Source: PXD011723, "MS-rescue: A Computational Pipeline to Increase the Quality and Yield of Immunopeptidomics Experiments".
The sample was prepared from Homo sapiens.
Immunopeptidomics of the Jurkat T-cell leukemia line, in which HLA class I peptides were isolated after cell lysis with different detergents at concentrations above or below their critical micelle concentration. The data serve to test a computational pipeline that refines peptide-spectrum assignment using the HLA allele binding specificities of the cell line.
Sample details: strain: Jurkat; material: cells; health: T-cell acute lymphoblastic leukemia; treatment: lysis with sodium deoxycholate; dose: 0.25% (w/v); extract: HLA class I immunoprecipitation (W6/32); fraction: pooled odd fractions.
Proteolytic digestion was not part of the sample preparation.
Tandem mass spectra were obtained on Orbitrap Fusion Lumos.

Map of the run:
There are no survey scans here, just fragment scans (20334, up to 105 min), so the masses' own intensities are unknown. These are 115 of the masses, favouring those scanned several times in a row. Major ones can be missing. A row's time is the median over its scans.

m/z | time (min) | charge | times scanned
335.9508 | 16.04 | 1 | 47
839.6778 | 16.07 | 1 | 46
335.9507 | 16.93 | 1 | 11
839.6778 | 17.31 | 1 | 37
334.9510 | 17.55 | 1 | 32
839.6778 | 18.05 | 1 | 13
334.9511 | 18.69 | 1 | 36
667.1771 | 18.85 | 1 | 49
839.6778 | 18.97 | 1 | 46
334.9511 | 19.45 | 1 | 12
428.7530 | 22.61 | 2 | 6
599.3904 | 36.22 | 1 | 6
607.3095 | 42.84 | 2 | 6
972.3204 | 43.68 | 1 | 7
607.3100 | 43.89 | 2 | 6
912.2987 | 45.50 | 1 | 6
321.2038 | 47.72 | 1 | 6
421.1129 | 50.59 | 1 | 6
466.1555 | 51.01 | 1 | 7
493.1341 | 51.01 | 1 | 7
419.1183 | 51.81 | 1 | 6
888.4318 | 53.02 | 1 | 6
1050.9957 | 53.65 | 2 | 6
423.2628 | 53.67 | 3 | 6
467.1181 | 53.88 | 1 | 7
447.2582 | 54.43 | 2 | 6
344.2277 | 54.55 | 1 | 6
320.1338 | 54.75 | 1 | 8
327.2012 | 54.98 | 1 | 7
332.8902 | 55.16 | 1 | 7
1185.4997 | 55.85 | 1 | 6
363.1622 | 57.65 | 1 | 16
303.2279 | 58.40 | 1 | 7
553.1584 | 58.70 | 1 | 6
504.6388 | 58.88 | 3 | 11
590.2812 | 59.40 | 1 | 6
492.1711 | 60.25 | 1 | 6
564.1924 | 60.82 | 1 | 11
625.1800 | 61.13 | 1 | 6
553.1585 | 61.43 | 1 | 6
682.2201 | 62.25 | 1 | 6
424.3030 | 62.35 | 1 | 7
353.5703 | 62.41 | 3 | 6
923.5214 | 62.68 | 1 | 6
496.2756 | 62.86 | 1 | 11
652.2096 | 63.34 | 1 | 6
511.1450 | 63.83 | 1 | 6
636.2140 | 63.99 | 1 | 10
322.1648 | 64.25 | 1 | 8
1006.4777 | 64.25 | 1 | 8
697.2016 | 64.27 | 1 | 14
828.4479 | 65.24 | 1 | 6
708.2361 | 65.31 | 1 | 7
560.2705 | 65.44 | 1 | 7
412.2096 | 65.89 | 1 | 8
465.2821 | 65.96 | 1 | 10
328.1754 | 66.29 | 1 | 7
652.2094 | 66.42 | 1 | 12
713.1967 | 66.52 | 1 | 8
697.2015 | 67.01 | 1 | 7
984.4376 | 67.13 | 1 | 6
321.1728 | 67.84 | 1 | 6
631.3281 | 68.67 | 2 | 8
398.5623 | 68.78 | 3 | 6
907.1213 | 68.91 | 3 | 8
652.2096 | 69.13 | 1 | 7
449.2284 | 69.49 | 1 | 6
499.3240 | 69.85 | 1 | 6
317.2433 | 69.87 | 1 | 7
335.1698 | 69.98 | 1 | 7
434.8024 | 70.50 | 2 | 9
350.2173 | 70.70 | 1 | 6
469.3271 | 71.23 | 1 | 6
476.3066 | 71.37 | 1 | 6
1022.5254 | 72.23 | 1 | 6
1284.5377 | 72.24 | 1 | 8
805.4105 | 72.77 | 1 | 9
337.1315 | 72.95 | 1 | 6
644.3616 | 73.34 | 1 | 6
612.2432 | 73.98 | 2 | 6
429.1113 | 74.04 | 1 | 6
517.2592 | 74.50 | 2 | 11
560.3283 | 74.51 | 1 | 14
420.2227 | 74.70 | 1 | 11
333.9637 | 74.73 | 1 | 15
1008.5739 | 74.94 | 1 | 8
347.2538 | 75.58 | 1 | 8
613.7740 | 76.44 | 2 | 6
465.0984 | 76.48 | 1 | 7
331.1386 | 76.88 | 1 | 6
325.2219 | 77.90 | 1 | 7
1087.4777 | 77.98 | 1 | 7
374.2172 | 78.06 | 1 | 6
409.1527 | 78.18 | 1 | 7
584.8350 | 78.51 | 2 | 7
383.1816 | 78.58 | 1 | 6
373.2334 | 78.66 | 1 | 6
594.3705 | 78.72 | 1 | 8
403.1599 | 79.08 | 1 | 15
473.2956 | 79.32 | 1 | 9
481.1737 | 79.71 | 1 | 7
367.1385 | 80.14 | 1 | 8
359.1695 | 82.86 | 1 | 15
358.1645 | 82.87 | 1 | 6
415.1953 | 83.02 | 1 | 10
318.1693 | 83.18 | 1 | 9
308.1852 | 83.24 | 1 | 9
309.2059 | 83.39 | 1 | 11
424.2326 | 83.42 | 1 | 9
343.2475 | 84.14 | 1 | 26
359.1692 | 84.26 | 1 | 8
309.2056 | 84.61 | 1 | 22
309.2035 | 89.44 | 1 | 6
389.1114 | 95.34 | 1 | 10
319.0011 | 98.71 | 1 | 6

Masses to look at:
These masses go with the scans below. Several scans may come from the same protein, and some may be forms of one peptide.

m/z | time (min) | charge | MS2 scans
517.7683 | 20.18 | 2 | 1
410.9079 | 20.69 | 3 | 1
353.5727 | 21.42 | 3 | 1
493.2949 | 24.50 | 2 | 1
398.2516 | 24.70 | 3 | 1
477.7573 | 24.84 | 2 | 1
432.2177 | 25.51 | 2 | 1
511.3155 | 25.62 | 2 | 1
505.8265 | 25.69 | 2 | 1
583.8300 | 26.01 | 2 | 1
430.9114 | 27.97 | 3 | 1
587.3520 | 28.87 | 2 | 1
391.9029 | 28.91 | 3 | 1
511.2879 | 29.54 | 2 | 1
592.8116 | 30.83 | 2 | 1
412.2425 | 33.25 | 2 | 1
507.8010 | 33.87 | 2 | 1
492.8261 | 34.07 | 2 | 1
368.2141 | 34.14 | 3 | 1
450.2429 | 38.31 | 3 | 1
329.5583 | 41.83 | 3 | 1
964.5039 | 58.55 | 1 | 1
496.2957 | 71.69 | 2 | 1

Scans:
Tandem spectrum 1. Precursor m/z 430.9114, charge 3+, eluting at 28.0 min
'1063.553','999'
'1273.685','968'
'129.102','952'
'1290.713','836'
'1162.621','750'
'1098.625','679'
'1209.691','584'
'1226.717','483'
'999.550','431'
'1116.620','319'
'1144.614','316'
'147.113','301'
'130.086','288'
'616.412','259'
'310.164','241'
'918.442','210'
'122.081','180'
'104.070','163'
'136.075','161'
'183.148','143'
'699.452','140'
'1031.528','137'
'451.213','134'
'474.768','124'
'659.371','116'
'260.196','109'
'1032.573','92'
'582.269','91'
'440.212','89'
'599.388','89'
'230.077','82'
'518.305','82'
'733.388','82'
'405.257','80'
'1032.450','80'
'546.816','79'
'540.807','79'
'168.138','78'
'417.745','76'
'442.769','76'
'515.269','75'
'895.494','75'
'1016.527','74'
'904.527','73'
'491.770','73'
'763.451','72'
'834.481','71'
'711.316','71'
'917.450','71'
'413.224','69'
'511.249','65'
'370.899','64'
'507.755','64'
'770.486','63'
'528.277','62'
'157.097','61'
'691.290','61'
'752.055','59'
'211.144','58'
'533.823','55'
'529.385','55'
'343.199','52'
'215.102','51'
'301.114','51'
Peaks accounted for: 147.113 = y_1+; 260.196 = y_2+; 529.385 = y_4+; 616.412 = y_5+; 763.451 = y_6+; 834.481 = y_7+; 417.745 = y_7++; 474.768 = y_8++; 1063.553 = y_9+; 1162.621 = y_10+; 343.199 = b_3+; 528.277 = b_5+; 918.442 = b_8+; 1031.528 = b_9+; 1144.614 = b_10+; 129.102 = y_1-H2O+; 130.086 = y_1-NH3+; 599.388 = y_5-NH3+; 699.452 = y_6-CH4SO+; 770.486 = y_7-CH4SO+; 442.769 = y_8-CH4SO++; 999.550 = y_9-CH4SO+; 1098.625 = y_10-CH4SO+; 211.144 = b_2-NH3+; 440.212 = b_4-NH3+; 511.249 = b_5-NH3+; 451.213 = b_8-NH3++; 507.755 = b_9-NH3++; 1116.620 = a_10+; 1290.713 = precursor+; 301.114 = int(DNA)
Assignment: KVDNAM[Oxidation]SRLLK (prob. 99%)
Source protein: Retinoblastoma-associated protein (RB1, P06400)

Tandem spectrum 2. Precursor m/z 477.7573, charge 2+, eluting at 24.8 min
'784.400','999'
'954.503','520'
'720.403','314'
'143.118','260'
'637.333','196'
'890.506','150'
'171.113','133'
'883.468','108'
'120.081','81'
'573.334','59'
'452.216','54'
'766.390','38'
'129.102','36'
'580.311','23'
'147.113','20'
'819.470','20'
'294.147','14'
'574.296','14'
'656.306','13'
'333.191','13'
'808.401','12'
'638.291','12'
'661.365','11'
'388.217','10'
Peaks accounted for: 147.113 = y_1+; 294.147 = y_2+; 452.216 = y_4+; 580.311 = y_5+; 637.333 = y_6+; 784.400 = y_7+; 883.468 = y_8+; 171.113 = b_2+; 661.365 = b_7+; 808.401 = b_8+; 129.102 = y_1-H2O+; 388.217 = y_4-CH4SO+; 573.334 = y_6-CH4SO+; 720.403 = y_7-CH4SO+; 766.390 = y_7-H2O+; 819.470 = y_8-CH4SO+; 143.118 = a_2+; 954.503 = precursor+; 333.191 = int(FGK); 120.081 = F immonium
Assignment: AVFGKSAM[Oxidation]K (prob. 99%)
Source protein: GTPase IMAP family member 7 (GIMAP7, Q8NHV1)

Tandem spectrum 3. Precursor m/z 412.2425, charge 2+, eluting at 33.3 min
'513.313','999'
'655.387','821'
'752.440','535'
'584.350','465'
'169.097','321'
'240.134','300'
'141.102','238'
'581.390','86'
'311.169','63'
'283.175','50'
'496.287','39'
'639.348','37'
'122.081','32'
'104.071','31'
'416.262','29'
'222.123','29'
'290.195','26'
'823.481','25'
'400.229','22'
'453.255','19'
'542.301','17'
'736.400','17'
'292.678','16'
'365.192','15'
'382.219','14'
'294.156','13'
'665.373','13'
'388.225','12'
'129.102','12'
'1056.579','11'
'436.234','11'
Peaks accounted for: 416.262 = y_4+; 513.313 = y_5+; 584.350 = y_6+; 292.678 = y_6++; 655.387 = y_7+; 752.440 = y_8+; 169.097 = b_2+; 240.134 = b_3+; 311.169 = b_4+; 496.287 = y_5-NH3+; 222.123 = b_3-H2O+; 141.102 = a_2+; 283.175 = a_4+; 823.481 = precursor+; 382.219 = int(PGAR)
Assignment: APAAPGARL (prob. 55%); or APAAPGRAL (prob. 40%)
Another sequence also explains some of the peaks.
Source protein: Threonylcarbamoyl-AMP synthase (YRDC, Q86U90), if the peptide is right

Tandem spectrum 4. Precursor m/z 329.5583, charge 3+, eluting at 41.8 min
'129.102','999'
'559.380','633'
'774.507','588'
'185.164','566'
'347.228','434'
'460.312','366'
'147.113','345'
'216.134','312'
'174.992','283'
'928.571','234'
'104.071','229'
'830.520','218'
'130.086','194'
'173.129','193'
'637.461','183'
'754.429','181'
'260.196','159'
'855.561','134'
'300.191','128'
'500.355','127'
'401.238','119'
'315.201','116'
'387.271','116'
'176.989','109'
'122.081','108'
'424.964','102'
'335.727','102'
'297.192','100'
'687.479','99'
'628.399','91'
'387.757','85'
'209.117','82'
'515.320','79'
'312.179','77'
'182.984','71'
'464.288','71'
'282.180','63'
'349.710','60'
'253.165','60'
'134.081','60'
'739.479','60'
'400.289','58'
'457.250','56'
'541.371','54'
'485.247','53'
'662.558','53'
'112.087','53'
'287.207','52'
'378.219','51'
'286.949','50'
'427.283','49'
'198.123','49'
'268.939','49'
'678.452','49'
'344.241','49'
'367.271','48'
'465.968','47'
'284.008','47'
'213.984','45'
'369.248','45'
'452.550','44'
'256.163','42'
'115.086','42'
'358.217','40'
Peaks accounted for: 260.196 = y_2+; 687.479 = y_6+; 344.241 = y_6++; 774.507 = y_7+; 387.757 = y_7++; 300.191 = b_3+; 855.561 = b_8+; 335.727 = y_6-NH3++; 282.180 = b_3-H2O+; 185.164 = a_2+; 297.192 = int(SVK-H2O); 315.201 = int(SVK)
Assignment: VLSSVKIKL (prob. 85%); or anything else (prob. 15%)
Source protein: Membrane metallo-endopeptidase-like 1 (MMEL1, Q495T6)

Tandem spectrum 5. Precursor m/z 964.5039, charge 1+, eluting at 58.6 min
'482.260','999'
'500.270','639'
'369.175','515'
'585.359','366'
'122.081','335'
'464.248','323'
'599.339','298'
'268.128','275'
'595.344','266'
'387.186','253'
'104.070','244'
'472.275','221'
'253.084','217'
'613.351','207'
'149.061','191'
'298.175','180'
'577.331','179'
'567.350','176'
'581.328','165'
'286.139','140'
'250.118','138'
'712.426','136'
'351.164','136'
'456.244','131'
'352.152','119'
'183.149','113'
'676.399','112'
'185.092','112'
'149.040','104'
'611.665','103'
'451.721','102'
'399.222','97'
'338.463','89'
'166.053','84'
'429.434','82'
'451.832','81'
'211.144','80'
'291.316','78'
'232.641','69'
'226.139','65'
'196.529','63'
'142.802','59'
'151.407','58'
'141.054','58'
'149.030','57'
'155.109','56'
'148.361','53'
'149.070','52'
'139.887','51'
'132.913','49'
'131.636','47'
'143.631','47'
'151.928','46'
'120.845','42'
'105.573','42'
Peaks accounted for: 166.053 = y_1+; 253.084 = y_2+; 352.152 = y_3+; 211.144 = b_2+; 298.175 = b_3+; 399.222 = b_4+; 500.270 = b_5+; 613.351 = b_6+; 712.426 = b_7+; 482.260 = b_5-H2O+; 595.344 = b_6-H2O+; 183.149 = a_2+; 472.275 = a_5+; 585.359 = a_6+; 268.128 = int(PST-H2O); 286.139 = int(PST); 387.186 = int(PSTT); 599.339 = int(PSTTIV)
Assignment: LPSTTIVSM[Oxidation] (prob. 99%)
Source protein: Glycogen debranching enzyme (AGL, P35573)

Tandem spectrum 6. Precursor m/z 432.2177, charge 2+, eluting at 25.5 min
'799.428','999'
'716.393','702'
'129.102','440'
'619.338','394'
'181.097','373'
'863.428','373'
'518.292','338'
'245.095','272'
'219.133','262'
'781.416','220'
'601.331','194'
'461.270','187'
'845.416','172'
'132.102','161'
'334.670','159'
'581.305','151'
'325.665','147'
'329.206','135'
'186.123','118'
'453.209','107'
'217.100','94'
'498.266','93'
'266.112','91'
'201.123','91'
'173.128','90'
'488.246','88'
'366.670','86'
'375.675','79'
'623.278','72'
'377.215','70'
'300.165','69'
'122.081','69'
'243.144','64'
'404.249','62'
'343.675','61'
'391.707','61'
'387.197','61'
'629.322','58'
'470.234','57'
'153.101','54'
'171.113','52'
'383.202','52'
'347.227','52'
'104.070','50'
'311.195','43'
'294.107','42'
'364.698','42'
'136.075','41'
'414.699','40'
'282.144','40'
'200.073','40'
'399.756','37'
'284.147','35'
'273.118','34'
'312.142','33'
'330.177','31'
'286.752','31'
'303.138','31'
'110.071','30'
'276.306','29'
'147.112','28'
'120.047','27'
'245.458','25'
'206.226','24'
Peaks accounted for: 132.102 = y_1+; 219.133 = y_2+; 347.227 = y_3+; 404.249 = y_4+; 461.270 = y_5+; 518.292 = y_6+; 619.338 = y_7+; 716.393 = y_8+; 245.095 = b_2+; 366.670 = b_8++; 201.123 = y_2-H2O+; 601.331 = y_7-H2O+; 181.097 = b_2-CH4SO+; 282.144 = b_3-CH4SO+; 453.209 = b_6-CH4SO+; 581.305 = b_7-CH4SO+; 120.047 = a_1+; 217.100 = a_2+; 863.428 = precursor+; 243.144 = int(GGK); 273.118 = int(TGGG); 300.165 = int(GGGK); 330.177 = int(GGKS); 498.266 = int(PTGGGK)
Assignment: M[Oxidation]PTGGGKSL (prob. 99%)
Source protein: ATP-dependent DNA helicase Q1 (RECQL, P46063) (or a close relative)

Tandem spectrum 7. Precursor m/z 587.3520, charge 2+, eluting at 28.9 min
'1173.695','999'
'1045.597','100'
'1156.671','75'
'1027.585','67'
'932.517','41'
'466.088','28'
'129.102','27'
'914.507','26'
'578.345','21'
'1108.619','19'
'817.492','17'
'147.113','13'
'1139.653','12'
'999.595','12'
Peaks accounted for: 147.113 = y_1+; 817.492 = y_7+; 932.517 = y_8+; 1045.597 = y_9+; 914.507 = b_8+; 1027.585 = b_9+; 129.102 = y_1-H2O+; 999.595 = a_9+; 578.345 = precursor-H2O++; 1173.695 = precursor+
Assignment: KLDNSRSILK (prob. 99%)
Source protein: CTD nuclear envelope phosphatase 1 (CTDNEP1, O95476)

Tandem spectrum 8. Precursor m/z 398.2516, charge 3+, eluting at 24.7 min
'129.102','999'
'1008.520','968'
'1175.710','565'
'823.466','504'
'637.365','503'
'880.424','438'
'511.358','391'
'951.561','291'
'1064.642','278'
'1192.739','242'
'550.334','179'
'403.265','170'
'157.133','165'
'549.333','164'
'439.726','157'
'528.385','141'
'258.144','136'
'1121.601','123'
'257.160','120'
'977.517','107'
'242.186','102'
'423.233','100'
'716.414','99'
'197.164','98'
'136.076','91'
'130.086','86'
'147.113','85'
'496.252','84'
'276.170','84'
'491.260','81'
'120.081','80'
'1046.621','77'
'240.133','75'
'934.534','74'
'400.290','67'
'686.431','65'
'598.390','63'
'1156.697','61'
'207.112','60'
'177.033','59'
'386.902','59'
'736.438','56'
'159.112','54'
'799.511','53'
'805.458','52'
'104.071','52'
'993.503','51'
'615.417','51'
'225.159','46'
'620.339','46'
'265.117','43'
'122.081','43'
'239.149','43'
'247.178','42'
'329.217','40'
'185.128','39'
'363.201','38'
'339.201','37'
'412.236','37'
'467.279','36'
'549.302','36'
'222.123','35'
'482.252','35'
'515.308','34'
Peaks accounted for: 147.113 = y_1+; 403.265 = y_3+; 550.334 = y_4+; 637.365 = y_5+; 736.438 = y_6+; 823.466 = y_7+; 412.236 = y_7++; 951.561 = y_8+; 1064.642 = y_9+; 242.186 = b_2+; 129.102 = y_1-H2O+; 130.086 = y_1-NH3+; 257.160 = y_2-H2O+; 258.144 = y_2-NH3+; 620.339 = y_5-NH3+; 805.458 = y_7-H2O+; 934.534 = y_8-NH3+; 467.279 = y_8-H2O++; 225.159 = b_2-NH3+; 515.308 = b_9-NH3++; 1192.739 = precursor+; 329.217 = int(LKS); 363.201 = int(SFK); 491.260 = int(SFKQ); 120.081 = F immonium
Assignment: KLKSVSFKQK (prob. 99%)
Source protein: Retroelement silencing factor 1 (RESF1, Q9HCM1)

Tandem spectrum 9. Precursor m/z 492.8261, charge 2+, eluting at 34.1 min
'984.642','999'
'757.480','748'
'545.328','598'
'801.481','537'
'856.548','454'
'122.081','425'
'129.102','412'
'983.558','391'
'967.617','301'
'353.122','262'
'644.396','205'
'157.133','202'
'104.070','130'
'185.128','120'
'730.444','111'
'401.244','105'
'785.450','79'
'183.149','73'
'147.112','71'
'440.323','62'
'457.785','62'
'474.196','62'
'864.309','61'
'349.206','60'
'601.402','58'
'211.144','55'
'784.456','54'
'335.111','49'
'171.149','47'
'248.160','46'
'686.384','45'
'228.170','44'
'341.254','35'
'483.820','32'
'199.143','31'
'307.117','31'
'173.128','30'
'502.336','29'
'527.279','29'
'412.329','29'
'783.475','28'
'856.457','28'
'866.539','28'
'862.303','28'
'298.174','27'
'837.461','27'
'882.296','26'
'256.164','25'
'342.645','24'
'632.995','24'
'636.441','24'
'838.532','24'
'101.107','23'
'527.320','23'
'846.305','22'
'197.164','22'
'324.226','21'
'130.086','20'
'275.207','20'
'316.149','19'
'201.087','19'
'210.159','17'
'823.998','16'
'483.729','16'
Peaks accounted for: 147.112 = y_1+; 248.160 = y_2+; 349.206 = y_3+; 545.328 = y_5+; 644.396 = y_6+; 757.480 = y_7+; 856.548 = y_8+; 228.170 = b_2+; 341.254 = b_3+; 440.323 = b_4+; 636.441 = b_6+; 838.532 = b_8+; 129.102 = y_1-H2O+; 130.086 = y_1-NH3+; 527.320 = y_5-H2O+; 210.159 = b_2-H2O+; 211.144 = b_2-NH3+; 324.226 = b_3-NH3+; 101.107 = a_1+; 412.329 = a_4+; 483.820 = precursor-H2O++; 984.642 = precursor+; 298.174 = int(PVT)
Assignment: KVLVPVTTK (prob. 99%)
Source protein: Chaperone Ric-8B (RIC8B, Q9NVN3)
Likely interfering peptide: ALAEVNLKK (2+), giving 185.128 = b_2+; 256.164 = b_3+; 275.207 = y_2+; 502.336 = y_4+; 601.402 = y_5+; 730.444 = y_6+; 801.481 = y_7+

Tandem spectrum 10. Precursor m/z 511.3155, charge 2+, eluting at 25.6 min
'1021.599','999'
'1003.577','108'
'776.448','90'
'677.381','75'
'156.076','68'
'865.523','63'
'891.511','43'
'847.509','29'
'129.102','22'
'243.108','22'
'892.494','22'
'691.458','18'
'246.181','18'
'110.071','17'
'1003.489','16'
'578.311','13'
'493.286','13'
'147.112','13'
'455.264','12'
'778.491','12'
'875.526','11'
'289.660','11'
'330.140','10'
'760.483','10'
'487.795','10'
Peaks accounted for: 147.112 = y_1+; 246.181 = y_2+; 865.523 = y_8+; 578.311 = b_5+; 289.660 = b_5++; 677.381 = b_6+; 776.448 = b_7+; 875.526 = b_8+; 129.102 = y_1-H2O+; 110.071 = H immonium
Assignment: RLNGHVVVK (prob. 99%)
Source protein: Malectin (MLEC, Q14165)
Likely interfering peptide: KPRVPLSSH (2+), giving 156.076 = y_1+; 243.108 = y_2+; 330.140 = y_3+; 691.458 = b_6+; 778.491 = b_7+; 892.494 = y_8+

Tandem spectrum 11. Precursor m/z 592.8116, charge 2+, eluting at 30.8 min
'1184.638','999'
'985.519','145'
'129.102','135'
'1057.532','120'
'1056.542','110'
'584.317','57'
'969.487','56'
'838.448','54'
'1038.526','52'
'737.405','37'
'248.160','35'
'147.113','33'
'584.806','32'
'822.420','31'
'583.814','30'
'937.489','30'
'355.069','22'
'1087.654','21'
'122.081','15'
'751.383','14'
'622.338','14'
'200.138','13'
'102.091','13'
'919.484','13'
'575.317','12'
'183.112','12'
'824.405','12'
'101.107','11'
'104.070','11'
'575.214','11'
Peaks accounted for: 147.113 = y_1+; 248.160 = y_2+; 622.338 = y_6+; 751.383 = y_7+; 822.420 = y_8+; 969.487 = y_9+; 129.102 = y_1-H2O+; 101.107 = a_1+
Assignment: KSFAESSSLTK (prob. 90%)
Source protein: Zinc finger protein 814 (ZNF814, B7Z6K7) (or a close relative)

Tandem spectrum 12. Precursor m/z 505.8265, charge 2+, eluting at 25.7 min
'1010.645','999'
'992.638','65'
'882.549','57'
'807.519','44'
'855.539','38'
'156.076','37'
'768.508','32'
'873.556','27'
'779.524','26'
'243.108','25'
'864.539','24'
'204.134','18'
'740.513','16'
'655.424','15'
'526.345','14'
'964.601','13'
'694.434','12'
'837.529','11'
Peaks accounted for: 204.134 = y_2+; 882.549 = y_8+; 526.345 = b_4+; 807.519 = b_7+; 864.539 = b_8+; 779.524 = a_7+; 1010.645 = precursor+
Assignment: KQRILAPGK (prob. 90%)
Source protein: Vesicular glutamate transporter 2 (SLC17A6, Q9P2U8)

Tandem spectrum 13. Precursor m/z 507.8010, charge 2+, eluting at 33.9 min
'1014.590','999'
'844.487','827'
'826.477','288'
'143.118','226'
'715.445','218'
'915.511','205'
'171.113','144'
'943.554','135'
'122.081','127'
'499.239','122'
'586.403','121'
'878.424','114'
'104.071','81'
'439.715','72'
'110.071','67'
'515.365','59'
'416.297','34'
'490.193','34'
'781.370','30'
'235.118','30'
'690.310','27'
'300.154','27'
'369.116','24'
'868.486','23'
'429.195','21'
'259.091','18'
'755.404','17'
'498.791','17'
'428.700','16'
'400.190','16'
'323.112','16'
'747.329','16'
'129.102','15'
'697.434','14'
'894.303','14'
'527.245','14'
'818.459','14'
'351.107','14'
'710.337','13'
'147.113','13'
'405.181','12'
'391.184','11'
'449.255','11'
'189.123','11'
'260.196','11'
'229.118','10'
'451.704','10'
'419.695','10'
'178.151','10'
Peaks accounted for: 147.113 = y_1+; 260.196 = y_2+; 416.297 = y_3+; 515.365 = y_4+; 586.403 = y_5+; 715.445 = y_6+; 844.487 = y_7+; 943.554 = y_8+; 171.113 = b_2+; 300.154 = b_3+; 429.195 = b_4+; 755.404 = b_7+; 868.486 = b_8+; 129.102 = y_1-H2O+; 697.434 = y_6-H2O+; 826.477 = y_7-H2O+; 143.118 = a_2+; 498.791 = precursor-H2O++; 1014.590 = precursor+; 229.118 = int(VE); 259.091 = int(EE)
Assignment: AVEEAVRLK (prob. 99%)
Source protein: Electron transfer flavoprotein subunit beta (ETFB, P38117)

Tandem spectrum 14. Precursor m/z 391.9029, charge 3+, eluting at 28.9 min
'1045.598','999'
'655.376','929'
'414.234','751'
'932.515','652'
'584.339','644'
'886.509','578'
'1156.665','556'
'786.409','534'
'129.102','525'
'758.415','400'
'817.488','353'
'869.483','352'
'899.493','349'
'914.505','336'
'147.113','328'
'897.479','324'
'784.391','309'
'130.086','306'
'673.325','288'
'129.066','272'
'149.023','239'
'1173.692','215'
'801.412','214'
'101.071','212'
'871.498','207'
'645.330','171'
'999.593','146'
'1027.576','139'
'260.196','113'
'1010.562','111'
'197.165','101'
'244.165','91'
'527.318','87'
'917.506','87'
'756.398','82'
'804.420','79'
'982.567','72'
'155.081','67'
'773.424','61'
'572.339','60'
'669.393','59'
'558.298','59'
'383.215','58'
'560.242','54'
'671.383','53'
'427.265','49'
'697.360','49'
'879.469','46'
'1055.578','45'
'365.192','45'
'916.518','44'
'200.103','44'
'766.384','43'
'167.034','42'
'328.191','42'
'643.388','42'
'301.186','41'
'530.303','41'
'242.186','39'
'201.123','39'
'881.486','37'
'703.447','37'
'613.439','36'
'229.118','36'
Same neutral mass as scan 7, in a different charge state and at about the same time. Recurring here: that scan's b_8+, y_1+, y_7+, y_8+ and y_9+.
Peaks accounted for: 147.113 = y_1+; 260.196 = y_2+; 703.447 = y_6+; 817.488 = y_7+; 932.515 = y_8+; 1045.598 = y_9+; 242.186 = b_2+; 914.505 = b_8+; 129.102 = y_1-H2O+; 130.086 = y_1-NH3+; 697.360 = b_6-NH3+; 784.391 = b_7-NH3+; 897.479 = b_8-NH3+; 1010.562 = b_9-NH3+; 886.509 = a_8+; 1173.692 = precursor+
Assignment: KLDNSRSILK (prob. 99%)
Source protein: CTD nuclear envelope phosphatase 1 (CTDNEP1, O95476)

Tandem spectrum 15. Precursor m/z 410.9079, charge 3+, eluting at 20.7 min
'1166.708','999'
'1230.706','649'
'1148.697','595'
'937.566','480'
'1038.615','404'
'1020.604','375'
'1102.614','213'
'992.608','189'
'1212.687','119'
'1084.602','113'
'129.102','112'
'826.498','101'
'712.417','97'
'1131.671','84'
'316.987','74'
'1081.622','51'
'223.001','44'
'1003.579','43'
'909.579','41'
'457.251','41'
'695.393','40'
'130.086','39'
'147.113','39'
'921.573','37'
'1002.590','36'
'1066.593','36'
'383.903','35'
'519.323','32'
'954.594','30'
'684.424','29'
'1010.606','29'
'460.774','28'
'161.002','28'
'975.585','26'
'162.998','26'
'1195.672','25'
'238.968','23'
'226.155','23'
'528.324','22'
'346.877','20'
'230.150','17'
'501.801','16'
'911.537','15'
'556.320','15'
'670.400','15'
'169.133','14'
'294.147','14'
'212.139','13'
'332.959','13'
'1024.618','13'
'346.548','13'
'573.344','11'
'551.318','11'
Peaks accounted for: 147.113 = y_1+; 294.147 = y_2+; 457.251 = b_4+; 556.320 = b_5+; 712.417 = b_6+; 937.566 = b_8+; 1084.602 = b_9+; 129.102 = y_1-H2O+; 130.086 = y_1-NH3+; 230.150 = y_2-CH4SO+; 911.537 = y_8-CH4SO+; 1010.606 = y_9-CH4SO+; 695.393 = b_6-NH3+; 460.774 = b_8-NH3++; 1020.604 = b_9-CH4SO+; 1066.593 = b_9-H2O+; 528.324 = a_5+; 684.424 = a_6+; 1230.706 = precursor+
Assignment: RVSNVRPKM[Oxidation]K (prob. 99%)
Source protein: USP6 N-terminal-like protein (USP6NL, Q92738)

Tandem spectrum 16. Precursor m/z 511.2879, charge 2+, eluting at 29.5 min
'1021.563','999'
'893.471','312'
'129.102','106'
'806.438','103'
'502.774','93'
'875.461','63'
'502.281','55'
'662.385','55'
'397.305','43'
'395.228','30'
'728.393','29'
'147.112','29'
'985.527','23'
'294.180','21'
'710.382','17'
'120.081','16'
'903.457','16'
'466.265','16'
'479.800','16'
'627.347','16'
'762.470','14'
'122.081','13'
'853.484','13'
Peaks accounted for: 147.112 = y_1+; 294.180 = y_2+; 395.228 = y_3+; 466.265 = y_4+; 662.385 = y_6+; 806.438 = y_8+; 893.471 = y_9+; 627.347 = b_7+; 728.393 = b_8+; 875.461 = b_9+; 129.102 = y_1-H2O+; 710.382 = b_8-H2O+; 502.281 = precursor-H2O++; 502.774 = precursor-NH3++; 1021.563 = precursor+; 120.081 = F immonium
Assignment: KSGSPVATFK (prob. 99%)
Source protein: Glutamate-rich WD repeat-containing protein 1 (GRWD1, Q9BQ67)

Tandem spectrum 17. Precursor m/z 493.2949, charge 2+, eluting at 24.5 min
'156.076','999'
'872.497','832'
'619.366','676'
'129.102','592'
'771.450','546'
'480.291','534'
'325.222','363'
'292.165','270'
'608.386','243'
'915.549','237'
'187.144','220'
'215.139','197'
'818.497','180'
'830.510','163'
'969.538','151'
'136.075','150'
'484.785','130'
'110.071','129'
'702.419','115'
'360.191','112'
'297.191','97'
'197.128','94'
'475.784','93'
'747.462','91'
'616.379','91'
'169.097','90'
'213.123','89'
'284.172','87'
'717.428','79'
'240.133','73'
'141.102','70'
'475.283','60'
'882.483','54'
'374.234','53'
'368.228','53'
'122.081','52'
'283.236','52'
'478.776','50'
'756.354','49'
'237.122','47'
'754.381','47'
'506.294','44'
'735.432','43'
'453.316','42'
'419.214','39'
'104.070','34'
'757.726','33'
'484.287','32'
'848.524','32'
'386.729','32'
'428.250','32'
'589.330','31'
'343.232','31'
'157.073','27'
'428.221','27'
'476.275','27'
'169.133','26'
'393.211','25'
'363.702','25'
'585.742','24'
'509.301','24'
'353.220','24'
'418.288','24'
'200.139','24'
Peaks accounted for: 156.076 = y_1+; 284.172 = y_2+; 480.291 = y_4+; 608.386 = y_5+; 771.450 = y_6+; 872.497 = y_7+; 215.139 = b_2+; 506.294 = b_4+; 702.419 = b_6+; 830.510 = b_7+; 197.128 = b_2-H2O+; 360.191 = b_3-H2O+; 187.144 = a_2+; 484.287 = precursor-H2O++; 484.785 = precursor-NH3++; 292.165 = int(YK); 325.222 = int(KPV); 393.211 = int(TYK); 453.316 = int(KPVK); 110.071 = H immonium; 136.075 = Y immonium
Assignment: ITYKPVKH (prob. 99%)
Source protein: Small ribosomal subunit protein uS19 (RPS15, P62841)
Likely interfering peptide: APAKPPRHL (2+), giving 169.097 = b_2+; 240.133 = b_3+; 368.228 = b_4+; 619.366 = y_5+; 747.462 = y_6+; 818.497 = y_7+; 915.549 = y_8+

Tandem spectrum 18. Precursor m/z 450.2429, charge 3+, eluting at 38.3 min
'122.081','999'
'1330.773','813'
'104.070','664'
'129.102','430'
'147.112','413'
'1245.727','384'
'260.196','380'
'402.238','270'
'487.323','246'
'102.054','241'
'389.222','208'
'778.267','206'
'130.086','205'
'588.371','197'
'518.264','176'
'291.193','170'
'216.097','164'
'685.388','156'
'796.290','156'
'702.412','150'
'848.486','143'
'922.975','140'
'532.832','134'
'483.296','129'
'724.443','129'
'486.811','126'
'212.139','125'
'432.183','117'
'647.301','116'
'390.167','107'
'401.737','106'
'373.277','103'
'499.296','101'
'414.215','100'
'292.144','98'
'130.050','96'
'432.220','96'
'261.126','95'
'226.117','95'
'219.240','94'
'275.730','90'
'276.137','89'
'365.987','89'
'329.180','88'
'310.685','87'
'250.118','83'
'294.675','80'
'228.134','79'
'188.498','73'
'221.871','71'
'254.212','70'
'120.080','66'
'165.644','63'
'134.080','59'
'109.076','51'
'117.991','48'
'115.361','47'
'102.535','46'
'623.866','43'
Peaks accounted for: 147.112 = y_1+; 260.196 = y_2+; 373.277 = y_3+; 487.323 = y_4+; 588.371 = y_5+; 702.412 = y_6+; 276.137 = b_2+; 389.222 = b_3+; 518.264 = b_4+; 647.301 = b_5+; 129.102 = y_1-H2O+; 130.086 = y_1-NH3+; 685.388 = y_6-NH3+; 212.139 = b_2-CH4SO+; 329.180 = int(TNI); 390.167 = int(M[Oxidation]LE); 102.054 = E immonium
Assignment: KM[Oxidation]LEENTNILK (prob. 99%)
Source protein: Tropomodulin-3 (TMOD3, Q9NYL9)

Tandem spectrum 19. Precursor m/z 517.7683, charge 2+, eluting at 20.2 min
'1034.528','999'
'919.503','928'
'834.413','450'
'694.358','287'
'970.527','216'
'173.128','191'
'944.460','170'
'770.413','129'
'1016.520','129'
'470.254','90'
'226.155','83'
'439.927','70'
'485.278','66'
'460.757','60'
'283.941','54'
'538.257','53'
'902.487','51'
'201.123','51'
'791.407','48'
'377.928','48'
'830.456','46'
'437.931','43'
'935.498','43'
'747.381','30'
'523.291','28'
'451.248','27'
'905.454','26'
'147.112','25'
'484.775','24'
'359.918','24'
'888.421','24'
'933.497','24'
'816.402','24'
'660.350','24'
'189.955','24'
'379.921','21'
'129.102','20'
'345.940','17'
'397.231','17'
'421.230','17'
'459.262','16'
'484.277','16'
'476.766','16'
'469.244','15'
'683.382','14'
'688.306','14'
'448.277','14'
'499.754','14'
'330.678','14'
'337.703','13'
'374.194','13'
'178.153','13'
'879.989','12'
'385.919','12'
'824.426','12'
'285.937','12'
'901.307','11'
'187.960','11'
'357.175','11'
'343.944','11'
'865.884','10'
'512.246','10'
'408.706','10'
Peaks accounted for: 147.112 = y_1+; 523.291 = y_4+; 660.350 = y_5+; 330.678 = y_5++; 747.381 = y_6+; 374.194 = y_6++; 834.413 = y_7+; 201.123 = b_2+; 512.246 = b_5+; 888.421 = b_8+; 129.102 = y_1-H2O+; 683.382 = y_6-CH4SO+; 770.413 = y_7-CH4SO+; 816.402 = y_7-H2O+; 408.706 = y_7-H2O++; 357.175 = b_4-H2O+; 824.426 = b_8-CH4SO+; 173.128 = a_2+; 1034.528 = precursor+
Assignment: SISSHTM[Oxidation]KK (prob. 99%)
Source protein: N6-Methyl-AMP deaminase (MAPDA, Q6DHV7)

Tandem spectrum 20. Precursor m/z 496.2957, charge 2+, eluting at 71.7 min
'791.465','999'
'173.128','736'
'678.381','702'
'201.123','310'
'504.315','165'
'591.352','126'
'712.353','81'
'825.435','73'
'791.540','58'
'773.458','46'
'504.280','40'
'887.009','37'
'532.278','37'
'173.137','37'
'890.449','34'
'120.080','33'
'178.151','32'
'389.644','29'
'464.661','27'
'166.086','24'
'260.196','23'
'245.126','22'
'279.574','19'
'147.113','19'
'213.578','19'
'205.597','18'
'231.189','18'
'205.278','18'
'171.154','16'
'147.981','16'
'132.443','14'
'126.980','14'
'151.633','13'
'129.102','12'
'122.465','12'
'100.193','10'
Peaks accounted for: 147.113 = y_1+; 260.196 = y_2+; 504.315 = y_4+; 591.352 = y_5+; 678.381 = y_6+; 791.465 = y_7+; 201.123 = b_2+; 129.102 = y_1-H2O+; 773.458 = y_7-H2O+; 173.128 = a_2+; 245.126 = int(PF); 120.080 = F immonium
Assignment: SLLSSPFLK (prob. 99%)
Source protein: SLC35A4 upstream open reading frame protein (SLC35A4, L0R6Q1)

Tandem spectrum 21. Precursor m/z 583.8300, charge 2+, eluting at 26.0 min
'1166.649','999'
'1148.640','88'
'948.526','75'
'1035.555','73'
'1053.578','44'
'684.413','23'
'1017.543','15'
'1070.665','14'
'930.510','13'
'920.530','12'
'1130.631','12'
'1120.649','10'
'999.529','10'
Peaks accounted for: 684.413 = b_6+; 948.526 = b_8+; 1035.555 = b_9+; 930.510 = b_8-H2O+; 1017.543 = b_9-H2O+; 920.530 = a_8+; 1166.649 = precursor+
Assignment: RPSSKKTYSL (prob. 90%)
Source protein: Kinesin-like protein KIF20B (KIF20B, Q96Q89)

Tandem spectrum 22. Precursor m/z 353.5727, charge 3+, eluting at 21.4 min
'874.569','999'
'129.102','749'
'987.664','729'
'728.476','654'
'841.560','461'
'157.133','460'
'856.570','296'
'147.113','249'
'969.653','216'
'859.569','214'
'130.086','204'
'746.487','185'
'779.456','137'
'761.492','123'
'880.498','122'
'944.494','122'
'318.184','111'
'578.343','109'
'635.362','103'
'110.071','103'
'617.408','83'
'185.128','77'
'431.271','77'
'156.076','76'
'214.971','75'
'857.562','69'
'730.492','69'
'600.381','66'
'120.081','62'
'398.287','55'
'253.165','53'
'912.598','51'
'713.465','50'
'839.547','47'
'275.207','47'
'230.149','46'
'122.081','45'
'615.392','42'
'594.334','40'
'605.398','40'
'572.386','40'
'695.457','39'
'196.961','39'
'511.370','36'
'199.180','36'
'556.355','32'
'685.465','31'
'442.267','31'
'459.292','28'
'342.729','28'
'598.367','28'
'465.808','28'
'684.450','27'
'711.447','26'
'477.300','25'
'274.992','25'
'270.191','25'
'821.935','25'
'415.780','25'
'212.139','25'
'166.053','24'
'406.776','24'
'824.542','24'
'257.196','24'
Peaks accounted for: 147.113 = y_1+; 275.207 = y_2+; 477.300 = y_4+; 605.398 = y_5+; 761.492 = y_6+; 874.569 = y_7+; 987.664 = y_8+; 185.128 = b_2+; 912.598 = b_8+; 129.102 = y_1-H2O+; 130.086 = y_1-NH3+; 257.196 = y_2-H2O+; 459.292 = y_4-H2O+; 230.149 = y_4-H2O++; 856.570 = y_7-H2O+; 857.562 = y_7-NH3+; 969.653 = y_8-H2O+; 157.133 = a_2+; 270.191 = int(IR); 398.287 = int(IRK); 511.370 = int(LIRK)
Assignment: ALIRKTTKK (prob. 99%)
Source protein: Transcription initiation factor TFIID subunit 12 (TAF12, Q16514)

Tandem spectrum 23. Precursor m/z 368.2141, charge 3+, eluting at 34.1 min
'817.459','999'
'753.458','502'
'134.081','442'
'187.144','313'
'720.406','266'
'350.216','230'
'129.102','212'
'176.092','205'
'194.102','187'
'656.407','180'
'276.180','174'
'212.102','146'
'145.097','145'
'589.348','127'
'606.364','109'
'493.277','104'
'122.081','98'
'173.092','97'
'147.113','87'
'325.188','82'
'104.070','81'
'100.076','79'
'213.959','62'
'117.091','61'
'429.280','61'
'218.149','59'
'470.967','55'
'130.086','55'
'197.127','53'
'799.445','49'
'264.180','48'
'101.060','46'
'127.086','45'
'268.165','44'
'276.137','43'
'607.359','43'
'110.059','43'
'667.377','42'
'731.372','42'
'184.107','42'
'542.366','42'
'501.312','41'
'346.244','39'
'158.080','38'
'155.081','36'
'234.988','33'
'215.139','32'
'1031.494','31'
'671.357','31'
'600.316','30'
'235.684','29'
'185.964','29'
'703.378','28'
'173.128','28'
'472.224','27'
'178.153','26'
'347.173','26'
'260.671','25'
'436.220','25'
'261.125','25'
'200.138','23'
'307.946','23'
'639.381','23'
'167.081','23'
Peaks accounted for: 147.113 = y_1+; 218.149 = y_2+; 346.244 = y_3+; 493.277 = y_4+; 606.364 = y_5+; 720.406 = y_6+; 817.459 = y_7+; 173.092 = b_2+; 129.102 = y_1-H2O+; 130.086 = y_1-NH3+; 200.138 = y_2-H2O+; 429.280 = y_4-CH4SO+; 542.366 = y_5-CH4SO+; 656.407 = y_6-CH4SO+; 703.378 = y_6-NH3+; 753.458 = y_7-CH4SO+; 155.081 = b_2-H2O+; 268.165 = b_3-H2O+; 145.097 = a_2+; 325.188 = int(LPN); 347.173 = int(M[Oxidation]KA); 472.224 = int(PNIM[Oxidation]); 600.316 = int(PNIM[Oxidation]K); 671.357 = int(PNIM[Oxidation]KA)
Assignment: ATLPNIM[Oxidation]KAK (prob. 99%)
Source protein: Electron transfer flavoprotein subunit beta (ETFB, P38117)

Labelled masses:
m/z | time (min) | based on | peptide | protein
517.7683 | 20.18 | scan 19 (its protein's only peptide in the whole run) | SISSHTM[Oxidation]KK | MAPDA (rests on one peptide)
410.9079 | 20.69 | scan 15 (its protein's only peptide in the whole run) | RVSNVRPKM[Oxidation]K | USP6NL (rests on one peptide)
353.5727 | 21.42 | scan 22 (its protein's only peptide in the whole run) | ALIRKTTKK | TAF12 (rests on one peptide)
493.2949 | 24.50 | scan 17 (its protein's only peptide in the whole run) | ITYKPVKH | RPS15 (rests on one peptide)
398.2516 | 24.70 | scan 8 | KLKSVSFKQK | RESF1
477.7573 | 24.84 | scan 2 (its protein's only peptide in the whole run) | AVFGKSAM[Oxidation]K | GIMAP7 (rests on one peptide)
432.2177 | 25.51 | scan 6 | M[Oxidation]PTGGGKSL | RECQL (or a close relative)
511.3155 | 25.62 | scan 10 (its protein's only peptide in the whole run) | RLNGHVVVK | MLEC (rests on one peptide)
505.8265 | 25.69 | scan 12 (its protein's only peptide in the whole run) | KQRILAPGK | SLC17A6 (rests on one peptide)
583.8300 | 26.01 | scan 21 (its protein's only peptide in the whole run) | RPSSKKTYSL | KIF20B (rests on one peptide)
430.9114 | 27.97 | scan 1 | KVDNAM[Oxidation]SRLLK | RB1
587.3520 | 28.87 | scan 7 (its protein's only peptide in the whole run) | KLDNSRSILK | CTDNEP1 (rests on one peptide)
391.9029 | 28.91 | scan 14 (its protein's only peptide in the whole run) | KLDNSRSILK | CTDNEP1 (rests on one peptide)
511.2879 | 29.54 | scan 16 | KSGSPVATFK | GRWD1
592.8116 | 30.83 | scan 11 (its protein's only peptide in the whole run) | KSFAESSSLTK | ZNF814 (or a close relative) (rests on one peptide)
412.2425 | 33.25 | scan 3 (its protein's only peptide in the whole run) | APAAPGARL (uncertain) | YRDC, if the peptide is right (rests on one peptide)
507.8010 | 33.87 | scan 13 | AVEEAVRLK | ETFB
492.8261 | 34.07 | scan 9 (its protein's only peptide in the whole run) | KVLVPVTTK | RIC8B (rests on one peptide)
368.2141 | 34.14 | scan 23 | ATLPNIM[Oxidation]KAK | ETFB
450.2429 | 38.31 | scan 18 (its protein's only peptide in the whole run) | KM[Oxidation]LEENTNILK | TMOD3 (rests on one peptide)
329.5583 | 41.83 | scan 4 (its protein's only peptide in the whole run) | VLSSVKIKL | MMEL1 (rests on one peptide)
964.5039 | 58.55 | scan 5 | LPSTTIVSM[Oxidation] | AGL
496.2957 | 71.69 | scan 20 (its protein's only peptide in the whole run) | SLLSSPFLK | SLC35A4 (rests on one peptide)

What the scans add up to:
- Scans 13 and 23: 2 peptides of Electron transfer flavoprotein subunit beta (ETFB, P38117). These scans cover residues 45-53 and 193-202 of its 255 residues.